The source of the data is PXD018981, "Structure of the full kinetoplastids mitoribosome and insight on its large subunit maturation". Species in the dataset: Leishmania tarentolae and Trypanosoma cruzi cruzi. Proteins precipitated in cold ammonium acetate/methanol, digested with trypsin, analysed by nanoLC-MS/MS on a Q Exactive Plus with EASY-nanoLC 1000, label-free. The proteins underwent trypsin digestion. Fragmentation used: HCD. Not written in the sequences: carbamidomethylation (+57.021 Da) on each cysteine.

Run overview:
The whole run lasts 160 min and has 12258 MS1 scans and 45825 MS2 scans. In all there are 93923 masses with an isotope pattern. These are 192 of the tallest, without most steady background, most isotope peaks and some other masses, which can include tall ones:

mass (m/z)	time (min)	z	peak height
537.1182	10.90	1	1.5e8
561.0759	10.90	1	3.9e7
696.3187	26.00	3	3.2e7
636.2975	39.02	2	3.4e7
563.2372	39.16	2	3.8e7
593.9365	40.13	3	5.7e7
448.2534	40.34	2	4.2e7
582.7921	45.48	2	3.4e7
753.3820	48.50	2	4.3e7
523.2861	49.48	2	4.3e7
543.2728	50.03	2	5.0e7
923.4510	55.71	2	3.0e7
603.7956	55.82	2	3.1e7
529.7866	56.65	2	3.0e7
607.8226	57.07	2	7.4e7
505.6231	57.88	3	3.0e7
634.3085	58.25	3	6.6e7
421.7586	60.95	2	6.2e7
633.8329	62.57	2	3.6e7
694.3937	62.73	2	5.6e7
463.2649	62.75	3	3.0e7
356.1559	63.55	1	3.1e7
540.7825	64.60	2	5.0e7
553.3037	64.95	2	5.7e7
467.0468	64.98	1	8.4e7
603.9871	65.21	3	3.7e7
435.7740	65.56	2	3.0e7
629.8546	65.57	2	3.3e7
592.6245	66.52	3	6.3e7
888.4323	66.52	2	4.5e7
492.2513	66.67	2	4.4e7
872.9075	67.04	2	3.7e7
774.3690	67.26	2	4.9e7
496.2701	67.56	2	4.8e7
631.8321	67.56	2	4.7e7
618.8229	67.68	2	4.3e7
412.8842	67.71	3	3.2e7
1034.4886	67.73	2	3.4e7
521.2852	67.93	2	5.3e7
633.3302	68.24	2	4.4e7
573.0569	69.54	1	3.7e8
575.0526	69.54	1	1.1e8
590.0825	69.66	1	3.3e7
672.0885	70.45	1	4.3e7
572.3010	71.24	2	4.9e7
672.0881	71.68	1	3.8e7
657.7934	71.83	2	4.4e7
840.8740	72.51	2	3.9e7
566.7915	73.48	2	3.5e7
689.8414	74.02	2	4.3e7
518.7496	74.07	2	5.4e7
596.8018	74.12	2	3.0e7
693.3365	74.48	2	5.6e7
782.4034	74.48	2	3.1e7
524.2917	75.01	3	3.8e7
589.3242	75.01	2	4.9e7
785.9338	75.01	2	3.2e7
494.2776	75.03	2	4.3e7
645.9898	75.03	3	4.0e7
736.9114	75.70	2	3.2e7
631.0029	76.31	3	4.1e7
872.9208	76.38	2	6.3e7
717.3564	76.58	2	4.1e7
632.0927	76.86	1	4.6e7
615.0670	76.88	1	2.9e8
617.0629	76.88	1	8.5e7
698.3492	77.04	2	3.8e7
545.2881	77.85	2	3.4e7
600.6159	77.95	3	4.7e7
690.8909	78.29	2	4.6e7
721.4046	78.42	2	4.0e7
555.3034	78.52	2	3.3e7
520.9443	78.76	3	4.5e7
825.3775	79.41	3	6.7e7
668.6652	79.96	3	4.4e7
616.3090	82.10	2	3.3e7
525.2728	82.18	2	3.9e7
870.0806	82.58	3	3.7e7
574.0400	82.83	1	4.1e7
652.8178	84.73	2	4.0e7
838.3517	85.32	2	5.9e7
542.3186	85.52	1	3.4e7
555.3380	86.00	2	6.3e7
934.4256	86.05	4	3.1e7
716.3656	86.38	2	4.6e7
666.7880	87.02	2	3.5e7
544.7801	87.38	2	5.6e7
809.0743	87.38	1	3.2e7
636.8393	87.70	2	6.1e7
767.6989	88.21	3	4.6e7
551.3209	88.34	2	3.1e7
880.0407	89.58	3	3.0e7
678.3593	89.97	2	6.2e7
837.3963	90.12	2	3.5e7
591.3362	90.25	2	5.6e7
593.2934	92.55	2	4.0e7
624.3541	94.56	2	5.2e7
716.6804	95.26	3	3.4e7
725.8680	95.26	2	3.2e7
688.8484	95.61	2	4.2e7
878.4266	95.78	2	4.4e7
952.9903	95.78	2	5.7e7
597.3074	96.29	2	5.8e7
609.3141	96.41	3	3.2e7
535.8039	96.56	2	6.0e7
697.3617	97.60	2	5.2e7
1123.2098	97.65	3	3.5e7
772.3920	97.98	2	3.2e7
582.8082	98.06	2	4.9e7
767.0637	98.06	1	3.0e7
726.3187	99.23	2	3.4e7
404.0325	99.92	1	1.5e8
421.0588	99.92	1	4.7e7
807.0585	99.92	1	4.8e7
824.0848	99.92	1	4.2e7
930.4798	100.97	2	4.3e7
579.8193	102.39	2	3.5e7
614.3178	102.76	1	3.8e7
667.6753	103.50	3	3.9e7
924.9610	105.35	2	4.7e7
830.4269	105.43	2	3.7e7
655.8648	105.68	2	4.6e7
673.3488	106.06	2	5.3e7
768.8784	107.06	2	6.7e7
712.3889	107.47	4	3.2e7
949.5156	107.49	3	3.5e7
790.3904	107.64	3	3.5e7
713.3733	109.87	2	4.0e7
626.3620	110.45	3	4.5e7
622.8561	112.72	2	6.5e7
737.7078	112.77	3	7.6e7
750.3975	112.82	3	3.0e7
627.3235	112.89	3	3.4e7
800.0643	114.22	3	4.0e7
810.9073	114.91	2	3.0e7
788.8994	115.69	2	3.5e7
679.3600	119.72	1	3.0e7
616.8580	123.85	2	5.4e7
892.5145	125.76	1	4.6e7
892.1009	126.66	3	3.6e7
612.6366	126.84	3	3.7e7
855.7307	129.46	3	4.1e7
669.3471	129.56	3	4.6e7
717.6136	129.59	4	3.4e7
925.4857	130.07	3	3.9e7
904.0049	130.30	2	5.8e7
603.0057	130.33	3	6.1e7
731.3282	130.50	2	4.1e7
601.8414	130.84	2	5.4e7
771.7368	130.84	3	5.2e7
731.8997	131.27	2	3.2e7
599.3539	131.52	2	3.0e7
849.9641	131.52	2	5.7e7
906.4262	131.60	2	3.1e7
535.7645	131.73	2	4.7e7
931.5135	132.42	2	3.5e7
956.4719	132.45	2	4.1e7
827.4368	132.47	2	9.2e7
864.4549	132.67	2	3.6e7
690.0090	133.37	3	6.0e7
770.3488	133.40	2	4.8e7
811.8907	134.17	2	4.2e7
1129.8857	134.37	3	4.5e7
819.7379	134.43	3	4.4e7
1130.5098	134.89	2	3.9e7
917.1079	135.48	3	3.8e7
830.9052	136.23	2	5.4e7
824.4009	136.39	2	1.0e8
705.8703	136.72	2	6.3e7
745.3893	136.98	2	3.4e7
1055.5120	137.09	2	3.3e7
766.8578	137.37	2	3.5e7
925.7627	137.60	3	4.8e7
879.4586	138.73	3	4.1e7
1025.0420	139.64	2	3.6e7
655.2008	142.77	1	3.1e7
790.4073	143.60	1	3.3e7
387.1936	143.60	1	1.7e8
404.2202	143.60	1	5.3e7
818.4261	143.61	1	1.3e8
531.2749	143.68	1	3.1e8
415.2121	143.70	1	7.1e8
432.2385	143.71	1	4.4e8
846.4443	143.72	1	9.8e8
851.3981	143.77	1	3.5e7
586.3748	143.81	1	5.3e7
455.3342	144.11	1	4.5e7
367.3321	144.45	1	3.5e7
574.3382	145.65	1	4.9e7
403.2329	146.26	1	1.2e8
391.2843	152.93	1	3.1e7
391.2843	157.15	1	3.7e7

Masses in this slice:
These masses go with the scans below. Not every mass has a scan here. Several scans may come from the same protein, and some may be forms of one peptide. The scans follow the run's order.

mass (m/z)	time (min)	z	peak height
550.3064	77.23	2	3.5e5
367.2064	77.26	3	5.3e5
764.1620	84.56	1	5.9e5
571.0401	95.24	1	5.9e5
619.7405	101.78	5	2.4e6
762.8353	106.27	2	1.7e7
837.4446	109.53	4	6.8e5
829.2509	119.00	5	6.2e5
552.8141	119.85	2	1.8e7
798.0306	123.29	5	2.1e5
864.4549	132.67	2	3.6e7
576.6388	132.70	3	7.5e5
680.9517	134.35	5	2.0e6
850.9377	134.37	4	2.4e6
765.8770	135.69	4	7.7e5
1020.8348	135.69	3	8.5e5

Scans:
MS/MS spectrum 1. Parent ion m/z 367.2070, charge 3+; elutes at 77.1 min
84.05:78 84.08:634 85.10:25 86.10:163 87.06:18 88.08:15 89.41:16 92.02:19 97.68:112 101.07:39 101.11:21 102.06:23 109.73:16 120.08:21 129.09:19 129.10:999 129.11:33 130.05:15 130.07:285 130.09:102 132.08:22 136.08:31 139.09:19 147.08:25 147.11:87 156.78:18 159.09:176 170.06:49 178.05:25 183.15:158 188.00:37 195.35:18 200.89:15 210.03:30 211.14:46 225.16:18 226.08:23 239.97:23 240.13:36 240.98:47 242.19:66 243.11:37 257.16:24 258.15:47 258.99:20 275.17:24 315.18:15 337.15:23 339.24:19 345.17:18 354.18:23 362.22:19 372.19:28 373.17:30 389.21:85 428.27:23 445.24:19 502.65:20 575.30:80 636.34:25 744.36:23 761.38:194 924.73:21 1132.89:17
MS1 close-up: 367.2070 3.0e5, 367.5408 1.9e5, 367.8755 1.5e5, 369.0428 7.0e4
Putative peptide: PLKWWNQK, probability 0.99
Source protein: Uncharacterized protein (LtaPh_1503300, A0A640KHI2)
Peak assignments: y1 = 147.11, y2 = 275.17, y3 = 389.21, y4 = 575.30, y5 = 761.38, y6 2+ = 445.24, b2 = 211.14, b3 = 339.24, y1-H2O = 129.10, y1-NH3 = 130.09, y2-H2O = 257.16, y2-NH3 = 258.15, y3-NH3 = 372.19, a2 = 183.15, Imm-Q-NH3 = 84.05, Imm-K-NH3 = 84.08, Imm-L/I = 86.10, Imm-N = 87.06, Imm-Q = 101.07, Imm-K = 101.11, Imm-W = 159.09

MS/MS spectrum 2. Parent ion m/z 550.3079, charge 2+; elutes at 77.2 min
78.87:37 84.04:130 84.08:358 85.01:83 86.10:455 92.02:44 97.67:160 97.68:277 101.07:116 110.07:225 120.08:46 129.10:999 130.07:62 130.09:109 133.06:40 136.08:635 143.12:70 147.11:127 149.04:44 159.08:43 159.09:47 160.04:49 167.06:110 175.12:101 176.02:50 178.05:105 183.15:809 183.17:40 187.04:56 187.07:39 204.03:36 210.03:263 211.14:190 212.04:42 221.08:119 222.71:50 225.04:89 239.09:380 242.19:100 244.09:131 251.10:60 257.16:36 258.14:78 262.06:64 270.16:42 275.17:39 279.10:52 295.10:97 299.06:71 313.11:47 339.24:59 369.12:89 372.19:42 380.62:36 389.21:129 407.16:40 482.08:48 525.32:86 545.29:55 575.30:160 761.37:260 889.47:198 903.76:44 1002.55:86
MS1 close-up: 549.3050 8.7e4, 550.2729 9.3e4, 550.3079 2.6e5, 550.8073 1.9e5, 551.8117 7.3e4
The same neutral mass as scan 1, at another charge and at about the same time. Shared peaks include scan 1's b2, b3, y1, y2, y3, y4 and y5.
Putative peptide: PLKWWNQK, probability 0.99
Source protein: Uncharacterized protein (LtaPh_1503300, A0A640KHI2)
Peak assignments: y1 = 147.11, y2 = 275.17, y3 = 389.21, y4 = 575.30, y5 = 761.37, y6 = 889.47, y7 = 1002.55, b2 = 211.14, b3 = 339.24, b4 = 525.32, y1-H2O = 129.10, y1-NH3 = 130.09, y2-H2O = 257.16, y2-NH3 = 258.14, y3-NH3 = 372.19, a2 = 183.15, Imm-Q-NH3 = 84.04, Imm-K-NH3 = 84.08, Imm-L/I = 86.10, Imm-Q = 101.07, Imm-W = 159.09

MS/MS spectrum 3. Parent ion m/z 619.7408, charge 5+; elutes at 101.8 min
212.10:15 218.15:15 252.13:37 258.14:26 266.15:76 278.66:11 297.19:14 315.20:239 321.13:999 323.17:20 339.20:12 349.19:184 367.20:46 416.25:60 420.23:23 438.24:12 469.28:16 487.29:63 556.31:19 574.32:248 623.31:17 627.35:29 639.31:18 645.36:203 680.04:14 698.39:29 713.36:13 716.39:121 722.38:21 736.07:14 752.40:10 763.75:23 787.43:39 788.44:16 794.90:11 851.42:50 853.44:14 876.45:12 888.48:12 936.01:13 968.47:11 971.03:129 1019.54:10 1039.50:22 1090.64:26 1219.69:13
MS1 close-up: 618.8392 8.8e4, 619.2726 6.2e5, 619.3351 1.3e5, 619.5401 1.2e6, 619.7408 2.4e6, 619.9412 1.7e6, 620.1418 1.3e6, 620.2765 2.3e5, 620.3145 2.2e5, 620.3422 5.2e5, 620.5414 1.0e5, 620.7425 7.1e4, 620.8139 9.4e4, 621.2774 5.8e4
Putative peptide: SGLLDHVEPAEKIRNPLAPPATAAASATPAK via the M+1 peak, probability 0.99
Source protein: Uncharacterized protein (LtaPh_1503300, A0A640KHI2)
Peak assignments: y2 = 218.15, y3 = 315.20, y4 = 416.25, y5 = 487.29, y6 = 574.32, y7 = 645.36, y8 = 716.39, y9 = 787.43, y10 = 888.48, b3 = 258.14, b6 = 623.31, b7 = 722.38, b8 = 851.42, b18 2+ = 971.03, b19 3+ = 680.04, b21 3+ = 736.07, y3-H2O = 297.19, y5-H2O = 469.28, y6-H2O = 556.31, y6-H2O 2+ = 278.66, y7-H2O = 627.35, y8-H2O = 698.39, NP internal = 212.10, APP internal = 266.15, PPAT internal = 367.20, PPATA internal = 438.24

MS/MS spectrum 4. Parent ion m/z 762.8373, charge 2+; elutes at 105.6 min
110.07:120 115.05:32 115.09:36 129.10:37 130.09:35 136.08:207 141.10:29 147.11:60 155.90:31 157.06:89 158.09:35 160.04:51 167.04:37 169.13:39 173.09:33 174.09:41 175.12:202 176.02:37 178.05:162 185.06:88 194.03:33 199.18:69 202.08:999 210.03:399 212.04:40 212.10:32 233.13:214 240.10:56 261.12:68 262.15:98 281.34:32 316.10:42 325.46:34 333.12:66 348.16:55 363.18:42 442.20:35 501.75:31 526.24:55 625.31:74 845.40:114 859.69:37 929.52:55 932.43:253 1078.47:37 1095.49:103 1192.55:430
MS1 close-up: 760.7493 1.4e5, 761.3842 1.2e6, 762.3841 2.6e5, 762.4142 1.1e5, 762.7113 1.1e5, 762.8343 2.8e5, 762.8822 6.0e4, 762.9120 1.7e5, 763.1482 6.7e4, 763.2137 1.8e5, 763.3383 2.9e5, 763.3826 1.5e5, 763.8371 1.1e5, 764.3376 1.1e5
Putative peptide: SNMPYSGYVYGMR, probability 0.99
Source protein: Uncharacterized protein (LtaPh_1503300, A0A640KHI2)
Peak assignments: y1 = 175.12, y3 = 363.18, y4 = 526.24, y5 = 625.31, y7 = 845.40, y8 = 932.43, y9 = 1095.49, y10 = 1192.55, b2 = 202.08, b3 = 333.12, y1-NH3 = 158.09, y9-NH3 = 1078.47, b2-NH3 = 185.06, b3-NH3 = 316.10, a2 = 174.09, PY-CO internal = 233.13, PY internal = 261.12, PYS internal = 348.16, Imm-Y = 136.08

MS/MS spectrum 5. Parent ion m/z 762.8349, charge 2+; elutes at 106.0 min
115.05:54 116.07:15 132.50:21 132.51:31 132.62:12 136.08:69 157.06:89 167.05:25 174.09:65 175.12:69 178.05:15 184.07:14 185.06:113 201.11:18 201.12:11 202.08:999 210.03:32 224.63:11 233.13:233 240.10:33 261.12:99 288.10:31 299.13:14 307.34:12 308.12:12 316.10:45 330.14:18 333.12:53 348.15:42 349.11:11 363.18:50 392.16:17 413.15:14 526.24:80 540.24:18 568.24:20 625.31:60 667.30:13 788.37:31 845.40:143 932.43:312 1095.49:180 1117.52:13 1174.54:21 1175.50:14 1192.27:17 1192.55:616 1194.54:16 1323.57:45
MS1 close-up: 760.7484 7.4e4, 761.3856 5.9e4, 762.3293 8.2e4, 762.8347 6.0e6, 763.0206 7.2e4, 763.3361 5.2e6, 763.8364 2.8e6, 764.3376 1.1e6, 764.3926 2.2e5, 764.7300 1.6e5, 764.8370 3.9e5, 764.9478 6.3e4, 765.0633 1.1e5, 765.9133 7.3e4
Same precursor as scan 4 and at about the same time. Shared peaks include that scan's y1, y3, y4, y5, y7, y8, y9 and y10.
Putative peptide: SNMPYSGYVYGMR, probability 0.99
Source protein: Uncharacterized protein (LtaPh_1503300, A0A640KHI2)
Peak assignments: y1 = 175.12, y3 = 363.18, y4 = 526.24, y5 = 625.31, y6 = 788.37, y7 = 845.40, y8 = 932.43, y9 = 1095.49, y10 = 1192.55, b2 = 202.08, b3 = 333.12, y10-H2O = 1174.54, b2-H2O = 184.07, b2-NH3 = 185.06, b3-NH3 = 316.10, b4-NH3 = 413.15, a2 = 174.09, PY-CO internal = 233.13, PY internal = 261.12, YSG internal = 308.12, PYS-H2O internal = 330.14, PYS internal = 348.15, MPY internal = 392.16, PYSGY internal = 568.24, PYSGYV internal = 667.30, Imm-Y = 136.08

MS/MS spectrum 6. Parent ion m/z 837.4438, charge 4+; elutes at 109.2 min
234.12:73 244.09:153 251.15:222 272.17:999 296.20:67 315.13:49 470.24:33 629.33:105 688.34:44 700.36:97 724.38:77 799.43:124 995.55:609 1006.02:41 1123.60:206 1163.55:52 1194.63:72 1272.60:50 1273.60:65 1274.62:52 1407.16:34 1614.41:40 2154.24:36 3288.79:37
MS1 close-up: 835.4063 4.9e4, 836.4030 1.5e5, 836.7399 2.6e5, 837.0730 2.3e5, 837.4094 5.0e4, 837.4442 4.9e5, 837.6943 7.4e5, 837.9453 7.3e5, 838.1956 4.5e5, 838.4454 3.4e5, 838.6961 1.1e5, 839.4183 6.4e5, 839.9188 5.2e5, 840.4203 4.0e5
Putative peptide: TALHHQLLRPAVTEEAAGDAAAGAPVVALEDPR, probability 0.90
Source protein: Uncharacterized protein (LtaPh_1503300, A0A640KHI2)
Peak assignments: y2 = 272.17, y5 = 629.33, y6 = 700.36, y7 = 799.43, y9 = 995.55, y11 = 1123.60, y12 = 1194.63, b6 = 688.34, b19 2+ = 1006.02, AGD internal = 244.09, LH internal = 251.15, PVV internal = 296.20, AAGD internal = 315.13

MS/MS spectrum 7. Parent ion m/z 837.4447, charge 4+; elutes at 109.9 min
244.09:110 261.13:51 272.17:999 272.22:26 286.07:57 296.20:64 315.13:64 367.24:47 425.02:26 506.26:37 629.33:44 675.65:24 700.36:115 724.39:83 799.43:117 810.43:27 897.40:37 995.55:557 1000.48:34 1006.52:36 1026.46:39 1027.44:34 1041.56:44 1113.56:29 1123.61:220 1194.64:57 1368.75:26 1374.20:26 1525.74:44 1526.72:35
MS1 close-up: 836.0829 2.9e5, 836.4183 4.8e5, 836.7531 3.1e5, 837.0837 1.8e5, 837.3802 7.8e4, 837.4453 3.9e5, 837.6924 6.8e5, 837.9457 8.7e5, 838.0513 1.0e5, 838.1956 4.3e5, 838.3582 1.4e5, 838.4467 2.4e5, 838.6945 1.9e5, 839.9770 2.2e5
Same precursor as scan 6. Shared peaks include scan 6's y2, y5, y6, y7, y9, y11 and y12.
Putative peptide: TALHHQLLRPAVTEEAAGDAAAGAPVVALEDPR, probability 0.60
Source protein: Uncharacterized protein (LtaPh_1503300, A0A640KHI2), if the peptide is right
Peak assignments: y2 = 272.17, y5 = 629.33, y6 = 700.36, y7 = 799.43, y9 = 995.55, y11 = 1123.61, y12 = 1194.64, AGD internal = 244.09, PVV internal = 296.20, AAGD internal = 315.13, APVV internal = 367.24

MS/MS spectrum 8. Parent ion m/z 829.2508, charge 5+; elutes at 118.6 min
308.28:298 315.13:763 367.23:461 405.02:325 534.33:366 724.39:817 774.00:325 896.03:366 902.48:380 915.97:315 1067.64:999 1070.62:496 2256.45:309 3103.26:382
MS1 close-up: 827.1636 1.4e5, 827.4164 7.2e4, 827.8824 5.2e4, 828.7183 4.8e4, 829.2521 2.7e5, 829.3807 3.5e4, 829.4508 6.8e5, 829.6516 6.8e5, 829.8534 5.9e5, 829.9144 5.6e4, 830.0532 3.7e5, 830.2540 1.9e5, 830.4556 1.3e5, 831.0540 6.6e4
Putative peptide: TALHHQLLRPAVTEEAAGDAAAGAPVVALEDPRLQELRR, probability 0.60
Source protein: Uncharacterized protein (LtaPh_1503300, A0A640KHI2), if the peptide is right
Peak assignments: y8 = 1067.64, y8 2+ = 534.33, y15 2+ = 896.03, b9 = 1070.62, AAGD internal = 315.13, APVV internal = 367.23

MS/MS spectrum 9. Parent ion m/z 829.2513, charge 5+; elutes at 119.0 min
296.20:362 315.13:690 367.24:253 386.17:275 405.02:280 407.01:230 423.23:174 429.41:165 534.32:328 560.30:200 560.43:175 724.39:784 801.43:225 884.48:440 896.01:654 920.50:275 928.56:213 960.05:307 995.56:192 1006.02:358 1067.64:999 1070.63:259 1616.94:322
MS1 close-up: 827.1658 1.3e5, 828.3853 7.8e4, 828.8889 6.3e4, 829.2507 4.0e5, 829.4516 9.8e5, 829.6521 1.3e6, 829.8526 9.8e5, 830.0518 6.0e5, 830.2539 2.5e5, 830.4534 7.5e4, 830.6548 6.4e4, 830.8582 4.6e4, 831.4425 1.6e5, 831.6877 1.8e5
Putative peptide: TALHHQLLRPAVTEEAAGDAAAGAPVVALEDPRLQELRR, probability 0.90
Source protein: Uncharacterized protein (LtaPh_1503300, A0A640KHI2)
Peak assignments: y8 = 1067.64, y8 2+ = 534.32, y15 2+ = 896.01, y17 2+ = 960.05, y18 2+ = 995.56, b4 = 423.23, b5 = 560.30, b7 = 801.43, b9 = 1070.63, b16 2+ = 884.48, b19 2+ = 1006.02, PVV internal = 296.20, AAGD internal = 315.13, APVV internal = 367.24

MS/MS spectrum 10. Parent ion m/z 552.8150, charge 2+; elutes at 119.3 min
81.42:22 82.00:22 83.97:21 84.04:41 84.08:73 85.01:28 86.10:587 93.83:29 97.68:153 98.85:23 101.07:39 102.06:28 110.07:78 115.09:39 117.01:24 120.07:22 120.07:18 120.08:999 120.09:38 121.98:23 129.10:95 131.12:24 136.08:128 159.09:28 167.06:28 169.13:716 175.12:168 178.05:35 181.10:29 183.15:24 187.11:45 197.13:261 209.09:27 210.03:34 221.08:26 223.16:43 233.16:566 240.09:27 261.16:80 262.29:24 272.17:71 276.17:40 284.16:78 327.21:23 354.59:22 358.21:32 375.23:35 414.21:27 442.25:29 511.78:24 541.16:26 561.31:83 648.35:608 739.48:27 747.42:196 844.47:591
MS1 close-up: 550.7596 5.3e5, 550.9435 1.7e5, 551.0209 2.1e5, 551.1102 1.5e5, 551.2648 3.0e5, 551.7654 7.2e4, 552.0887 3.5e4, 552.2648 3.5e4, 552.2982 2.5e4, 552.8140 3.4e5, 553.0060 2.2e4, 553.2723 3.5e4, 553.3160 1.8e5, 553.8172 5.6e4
Putative peptide: FLPVSWVTR, probability 0.99
Source protein: Uncharacterized protein (LtaPh_1503300, A0A640KHI2)
Peak assignments: y1 = 175.12, y2 = 276.17, y3 = 375.23, y4 = 561.31, y5 = 648.35, y6 = 747.42, y7 = 844.47, b2 = 261.16, b3 = 358.21, a2 = 233.16, PV-CO internal = 169.13, VS internal = 187.11, PV internal = 197.13, PVS internal = 284.16, Imm-L/I = 86.10, Imm-F = 120.08, Imm-W = 159.09

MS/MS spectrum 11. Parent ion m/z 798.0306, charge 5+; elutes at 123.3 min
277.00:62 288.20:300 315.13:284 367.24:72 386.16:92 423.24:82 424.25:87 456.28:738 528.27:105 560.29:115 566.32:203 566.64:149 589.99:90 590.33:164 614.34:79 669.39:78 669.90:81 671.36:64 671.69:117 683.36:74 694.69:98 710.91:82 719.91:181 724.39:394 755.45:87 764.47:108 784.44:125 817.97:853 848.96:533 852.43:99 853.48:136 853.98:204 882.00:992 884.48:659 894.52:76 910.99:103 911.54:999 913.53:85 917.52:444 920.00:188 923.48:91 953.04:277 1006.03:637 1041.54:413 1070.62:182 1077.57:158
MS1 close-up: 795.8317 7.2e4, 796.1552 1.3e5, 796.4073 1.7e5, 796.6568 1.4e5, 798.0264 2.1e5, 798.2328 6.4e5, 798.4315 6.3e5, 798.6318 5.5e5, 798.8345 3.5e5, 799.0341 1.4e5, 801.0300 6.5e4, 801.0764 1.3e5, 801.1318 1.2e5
Compared with scan 9, this peptide measures about 156.10 Da lighter. Recurring here: scan 9's b4, b5, b9, b16 2+ and b19 2+. Moved by the same mass, divided by the ion's charge: scan 9's y8 to 911.54 (y7 here), y8 2+ to 456.28 (y7 2+ here), y15 2+ to 817.97 (y14 2+ here), y17 2+ to 882.00 (y16 2+ here), y18 2+ to 917.52 (y17 2+ here).
Putative peptide: TALHHQLLRPAVTEEAAGDAAAGAPVVALEDPRLQELR, probability 0.90
Source protein: Uncharacterized protein (LtaPh_1503300, A0A640KHI2)
Peak assignments: y2 = 288.20, y7 = 911.54, y7 2+ = 456.28, y14 2+ = 817.97, y15 2+ = 853.48, y16 2+ = 882.00, y17 2+ = 917.52, y18 2+ = 953.04, b4 = 423.24, b5 = 560.29, b9 = 1070.62, b12 2+ = 669.39, b14 2+ = 784.44, b15 2+ = 848.96, b15 3+ = 566.32, b16 2+ = 884.48, b16 3+ = 589.99, b17 2+ = 920.00, b19 2+ = 1006.03, b20 2+ = 1041.54, b20 3+ = 694.69, y7-NH3 = 894.52, b13-H2O 2+ = 710.91, b17-H2O 2+ = 910.99, AAGD internal = 315.13, APVV internal = 367.24, b16 3+ 13C = 590.33, b12 2+ 13C = 669.90, y15 2+ 13C = 853.98

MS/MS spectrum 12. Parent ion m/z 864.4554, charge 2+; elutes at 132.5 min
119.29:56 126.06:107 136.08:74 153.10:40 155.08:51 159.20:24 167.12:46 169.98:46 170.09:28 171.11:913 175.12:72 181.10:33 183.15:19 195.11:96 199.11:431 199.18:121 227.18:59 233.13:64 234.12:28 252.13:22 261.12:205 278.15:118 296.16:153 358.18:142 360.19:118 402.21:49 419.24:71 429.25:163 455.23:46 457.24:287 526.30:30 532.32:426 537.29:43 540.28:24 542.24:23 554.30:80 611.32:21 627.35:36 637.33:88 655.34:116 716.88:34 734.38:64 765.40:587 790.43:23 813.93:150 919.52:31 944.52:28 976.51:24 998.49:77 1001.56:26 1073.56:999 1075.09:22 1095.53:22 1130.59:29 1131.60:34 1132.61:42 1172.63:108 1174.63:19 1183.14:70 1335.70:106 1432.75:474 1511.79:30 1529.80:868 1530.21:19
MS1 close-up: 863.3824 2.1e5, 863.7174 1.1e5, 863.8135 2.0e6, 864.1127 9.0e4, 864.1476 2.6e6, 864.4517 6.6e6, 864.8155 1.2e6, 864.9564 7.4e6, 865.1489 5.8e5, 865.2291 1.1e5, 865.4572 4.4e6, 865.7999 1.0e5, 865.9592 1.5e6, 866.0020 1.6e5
Putative peptide: TPPPYVPLESDLPFR, probability 0.99
Source protein: Uncharacterized protein (LtaPh_1503300, A0A640KHI2)
Peak assignments: y1 = 175.12, y3 = 419.24, y4 = 532.32, y6 = 734.38, y8 = 976.51, y9 = 1073.56, y9 2+ = 537.29, y10 = 1172.63, y11 = 1335.70, y12 = 1432.75, y12 2+ = 716.88, y13 = 1529.80, y13 2+ = 765.40, y14 2+ = 813.93, b2 = 199.11, b3 = 296.16, b6 = 655.34, y3-NH3 = 402.21, y13-H2O = 1511.79, b2-H2O = 181.10, b3-H2O = 278.15, b6-H2O = 637.33, a2 = 171.11, a6 = 627.35, PP-CO internal = 167.12, PP internal = 195.11, PY-CO internal = 233.13, PY internal = 261.12, PPY internal = 358.18, PYV internal = 360.19, PPPY internal = 455.23, PPYV internal = 457.24, PLESD internal = 542.24, PPPYV internal = 554.30, Imm-Y = 136.08

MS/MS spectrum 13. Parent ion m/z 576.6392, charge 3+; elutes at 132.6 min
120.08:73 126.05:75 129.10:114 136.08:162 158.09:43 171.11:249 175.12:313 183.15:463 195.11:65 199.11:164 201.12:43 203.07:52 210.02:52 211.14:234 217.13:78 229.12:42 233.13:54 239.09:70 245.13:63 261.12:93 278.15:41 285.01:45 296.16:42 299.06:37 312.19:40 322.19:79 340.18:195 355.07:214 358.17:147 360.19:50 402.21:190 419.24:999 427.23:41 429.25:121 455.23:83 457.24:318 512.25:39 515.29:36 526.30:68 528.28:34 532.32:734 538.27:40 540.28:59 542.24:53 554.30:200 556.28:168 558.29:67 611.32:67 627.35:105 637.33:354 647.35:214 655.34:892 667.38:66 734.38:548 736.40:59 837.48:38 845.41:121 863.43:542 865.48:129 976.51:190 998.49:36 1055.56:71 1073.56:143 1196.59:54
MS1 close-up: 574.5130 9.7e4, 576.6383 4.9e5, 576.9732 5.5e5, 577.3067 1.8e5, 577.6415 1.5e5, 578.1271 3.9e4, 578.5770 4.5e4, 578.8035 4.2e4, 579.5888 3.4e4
Same neutral mass as scan 12, at another charge and at about the same time. The peaks in common include scan 12's b3, b6, y1, y3, y4, y6, y8 and y9.
Putative peptide: TPPPYVPLESDLPFR, probability 0.99
Source protein: Uncharacterized protein (LtaPh_1503300, A0A640KHI2)
Peak assignments: y1 = 175.12, y2 = 322.19, y3 = 419.24, y4 = 532.32, y5 = 647.35, y6 = 734.38, y7 = 863.43, y8 = 976.51, y9 = 1073.56, b2 = 199.11, b3 = 296.16, b5 = 556.28, b6 = 655.34, b8 = 865.48, b11 = 1196.59, y1-NH3 = 158.09, y3-NH3 = 402.21, y4-NH3 = 515.29, y7-H2O = 845.41, y9-H2O = 1055.56, y9-H2O 2+ = 528.28, b3-H2O = 278.15, b5-H2O = 538.27, b6-H2O = 637.33, a2 = 171.11, a6 = 627.35, a8 = 837.48, PL-CO internal = 183.15, PP internal = 195.11, DL-CO internal = 201.12, SD internal = 203.07, PL internal = 211.14, PF-CO internal = 217.13, DL internal = 229.12, PY-CO internal = 233.13, PF internal = 245.13, PY internal = 261.12, PLE internal = 340.18, PPY internal = 358.17, PYV internal = 360.19, PPPY internal = 455.23, PPYV internal = 457.24, PLESD internal = 542.24, PPPYV internal = 554.30, PPYVPL internal = 667.38, Imm-F = 120.08, Imm-Y = 136.08

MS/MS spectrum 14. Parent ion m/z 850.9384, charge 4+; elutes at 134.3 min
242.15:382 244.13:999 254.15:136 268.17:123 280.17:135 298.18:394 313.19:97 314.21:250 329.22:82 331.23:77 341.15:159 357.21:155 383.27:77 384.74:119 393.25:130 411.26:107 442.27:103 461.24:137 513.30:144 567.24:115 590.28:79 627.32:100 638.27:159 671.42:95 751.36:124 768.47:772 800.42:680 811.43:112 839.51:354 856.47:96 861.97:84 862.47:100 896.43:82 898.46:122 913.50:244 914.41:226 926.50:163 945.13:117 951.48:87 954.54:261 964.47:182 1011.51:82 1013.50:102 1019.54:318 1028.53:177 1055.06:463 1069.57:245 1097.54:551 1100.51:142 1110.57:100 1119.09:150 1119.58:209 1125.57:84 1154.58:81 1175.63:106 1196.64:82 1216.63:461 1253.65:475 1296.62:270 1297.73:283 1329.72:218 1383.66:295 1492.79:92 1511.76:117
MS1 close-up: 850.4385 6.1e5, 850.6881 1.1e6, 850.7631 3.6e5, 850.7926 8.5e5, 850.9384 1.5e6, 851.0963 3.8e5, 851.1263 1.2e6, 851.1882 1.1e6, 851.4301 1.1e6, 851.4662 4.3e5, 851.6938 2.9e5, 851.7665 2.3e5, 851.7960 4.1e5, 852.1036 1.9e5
Putative peptide: GVPLSLFEYNIHQGVDHYIFDDAPSARPLK via the M+2 peak, probability 0.90
Source protein: Uncharacterized protein (LtaPh_1503300, A0A640KHI2)
Peak assignments: y6 = 671.42, y7 = 768.47, y7 2+ = 384.74, y8 = 839.51, y9 = 954.54, y10 = 1069.57, y11 = 1216.63, y12 = 1329.72, y13 = 1492.79, y26 3+ = 1011.51, b3 = 254.15, y8-H2O 2+ = 411.26, PLS-H2O internal = 280.17, PLS internal = 298.18, LSL internal = 314.21

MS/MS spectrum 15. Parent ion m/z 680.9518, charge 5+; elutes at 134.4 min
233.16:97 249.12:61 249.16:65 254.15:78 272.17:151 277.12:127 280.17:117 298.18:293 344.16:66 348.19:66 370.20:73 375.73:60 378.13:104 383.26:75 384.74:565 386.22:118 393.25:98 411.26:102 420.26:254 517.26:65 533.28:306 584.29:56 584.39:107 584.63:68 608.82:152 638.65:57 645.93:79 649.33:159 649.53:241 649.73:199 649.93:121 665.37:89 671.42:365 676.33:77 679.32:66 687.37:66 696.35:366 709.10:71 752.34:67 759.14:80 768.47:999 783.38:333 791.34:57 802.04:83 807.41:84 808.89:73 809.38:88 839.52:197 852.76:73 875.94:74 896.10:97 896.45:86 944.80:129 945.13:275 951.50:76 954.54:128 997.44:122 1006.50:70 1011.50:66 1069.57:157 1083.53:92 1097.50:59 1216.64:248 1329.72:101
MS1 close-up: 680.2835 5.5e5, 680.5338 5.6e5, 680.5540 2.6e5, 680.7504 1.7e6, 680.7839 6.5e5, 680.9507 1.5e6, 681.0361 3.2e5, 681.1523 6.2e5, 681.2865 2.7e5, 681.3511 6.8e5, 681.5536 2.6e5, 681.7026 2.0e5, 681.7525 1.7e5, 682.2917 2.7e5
Putative peptide: GVPLSLFEYNIHQGVDHYIFDDAPSARPLK via the M+2 peak, probability 0.90
Source protein: Uncharacterized protein (LtaPh_1503300, A0A640KHI2)
Peak assignments: y5 = 584.39, y6 = 671.42, y7 = 768.47, y7 2+ = 384.74, y8 = 839.52, y8 2+ = 420.26, y9 = 954.54, y10 = 1069.57, y11 = 1216.64, y11 2+ = 608.82, y12 = 1329.72, y12 2+ = 665.37, y19 2+ = 1083.53, y22 3+ = 852.76, y24 3+ = 944.80, y26 3+ = 1011.50, y28 5+ = 649.33, b3 = 254.15, y7-H2O 2+ = 375.73, y8-H2O 2+ = 411.26, y18-NH3 2+ = 1006.50, FE-CO internal = 249.12, FE internal = 277.12, PLS-H2O internal = 280.17, PLS internal = 298.18, SLF internal = 348.19, FDD internal = 378.13, PLSLFE internal = 687.37, y28 5+ 13C = 649.53, y28 5+ 13C2 = 649.73, y28 5+ 13C3 = 649.93, y24 3+ 13C = 945.13

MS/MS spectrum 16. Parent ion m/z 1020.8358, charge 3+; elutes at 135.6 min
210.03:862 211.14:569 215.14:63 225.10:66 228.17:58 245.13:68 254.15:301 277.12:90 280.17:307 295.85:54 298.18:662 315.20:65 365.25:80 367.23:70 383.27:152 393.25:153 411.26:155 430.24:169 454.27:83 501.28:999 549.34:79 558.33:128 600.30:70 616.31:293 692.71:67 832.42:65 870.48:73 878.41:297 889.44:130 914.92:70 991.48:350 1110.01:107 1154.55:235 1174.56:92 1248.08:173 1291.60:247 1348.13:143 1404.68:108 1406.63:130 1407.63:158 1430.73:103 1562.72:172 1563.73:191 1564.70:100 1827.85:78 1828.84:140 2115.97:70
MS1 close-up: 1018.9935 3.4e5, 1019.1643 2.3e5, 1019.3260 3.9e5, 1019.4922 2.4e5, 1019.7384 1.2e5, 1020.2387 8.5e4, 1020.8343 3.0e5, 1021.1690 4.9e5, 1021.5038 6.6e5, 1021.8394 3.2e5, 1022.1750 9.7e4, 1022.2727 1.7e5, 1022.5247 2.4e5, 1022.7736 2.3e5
Putative peptide: GVPLSLFEYNIHQGVDHYIFDDAPSAR, probability 0.99
Source protein: Uncharacterized protein (LtaPh_1503300, A0A640KHI2)
Peak assignments: y4 = 430.24, y5 = 501.28, y6 = 616.31, y8 = 878.41, y9 = 991.48, y10 = 1154.55, y11 = 1291.60, y12 = 1406.63, y14 = 1562.72, y16 = 1827.85, b3 = 254.15, b4 = 367.23, b5 = 454.27, b6-H2O = 549.34, PLS-H2O internal = 280.17, PLS internal = 298.18, PLSL internal = 411.26, PLSLF internal = 558.33, y12 13C = 1407.63, y16 13C = 1828.84

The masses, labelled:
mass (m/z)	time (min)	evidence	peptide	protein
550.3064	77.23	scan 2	PLKWWNQK	Uncharacterized protein (A0A640KHI2)
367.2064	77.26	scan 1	PLKWWNQK	Uncharacterized protein (A0A640KHI2)
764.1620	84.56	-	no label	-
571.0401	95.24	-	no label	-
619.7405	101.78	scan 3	SGLLDHVEPAEKIRNPLAPPATAAASATPAK via the M+1 peak	Uncharacterized protein (A0A640KHI2)
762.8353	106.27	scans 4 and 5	SNMPYSGYVYGMR	Uncharacterized protein (A0A640KHI2)
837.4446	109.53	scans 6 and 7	TALHHQLLRPAVTEEAAGDAAAGAPVVALEDPR	Uncharacterized protein (A0A640KHI2)
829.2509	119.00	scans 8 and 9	TALHHQLLRPAVTEEAAGDAAAGAPVVALEDPRLQELRR	Uncharacterized protein (A0A640KHI2)
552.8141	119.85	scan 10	FLPVSWVTR	Uncharacterized protein (A0A640KHI2)
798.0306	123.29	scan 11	TALHHQLLRPAVTEEAAGDAAAGAPVVALEDPRLQELR	Uncharacterized protein (A0A640KHI2)
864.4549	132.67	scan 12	TPPPYVPLESDLPFR	Uncharacterized protein (A0A640KHI2)
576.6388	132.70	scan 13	TPPPYVPLESDLPFR	Uncharacterized protein (A0A640KHI2)
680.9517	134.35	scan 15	GVPLSLFEYNIHQGVDHYIFDDAPSARPLK via the M+2 peak	Uncharacterized protein (A0A640KHI2)
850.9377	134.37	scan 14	GVPLSLFEYNIHQGVDHYIFDDAPSARPLK via the M+2 peak	Uncharacterized protein (A0A640KHI2)
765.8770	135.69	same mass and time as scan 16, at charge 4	GVPLSLFEYNIHQGVDHYIFDDAPSAR	Uncharacterized protein (A0A640KHI2)
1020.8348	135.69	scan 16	GVPLSLFEYNIHQGVDHYIFDDAPSAR	Uncharacterized protein (A0A640KHI2)

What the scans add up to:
- Scans 1, 2, 3, 4, 5, 6, 9, 10, 11, 12, 13, 14, 15 and 16: 10 peptides of Uncharacterized protein (LtaPh_1503300, A0A640KHI2). These scans cover residues 419-457, 464-487 and 530-608 of its 799 residues. Scans 7 and 8 may belong here too.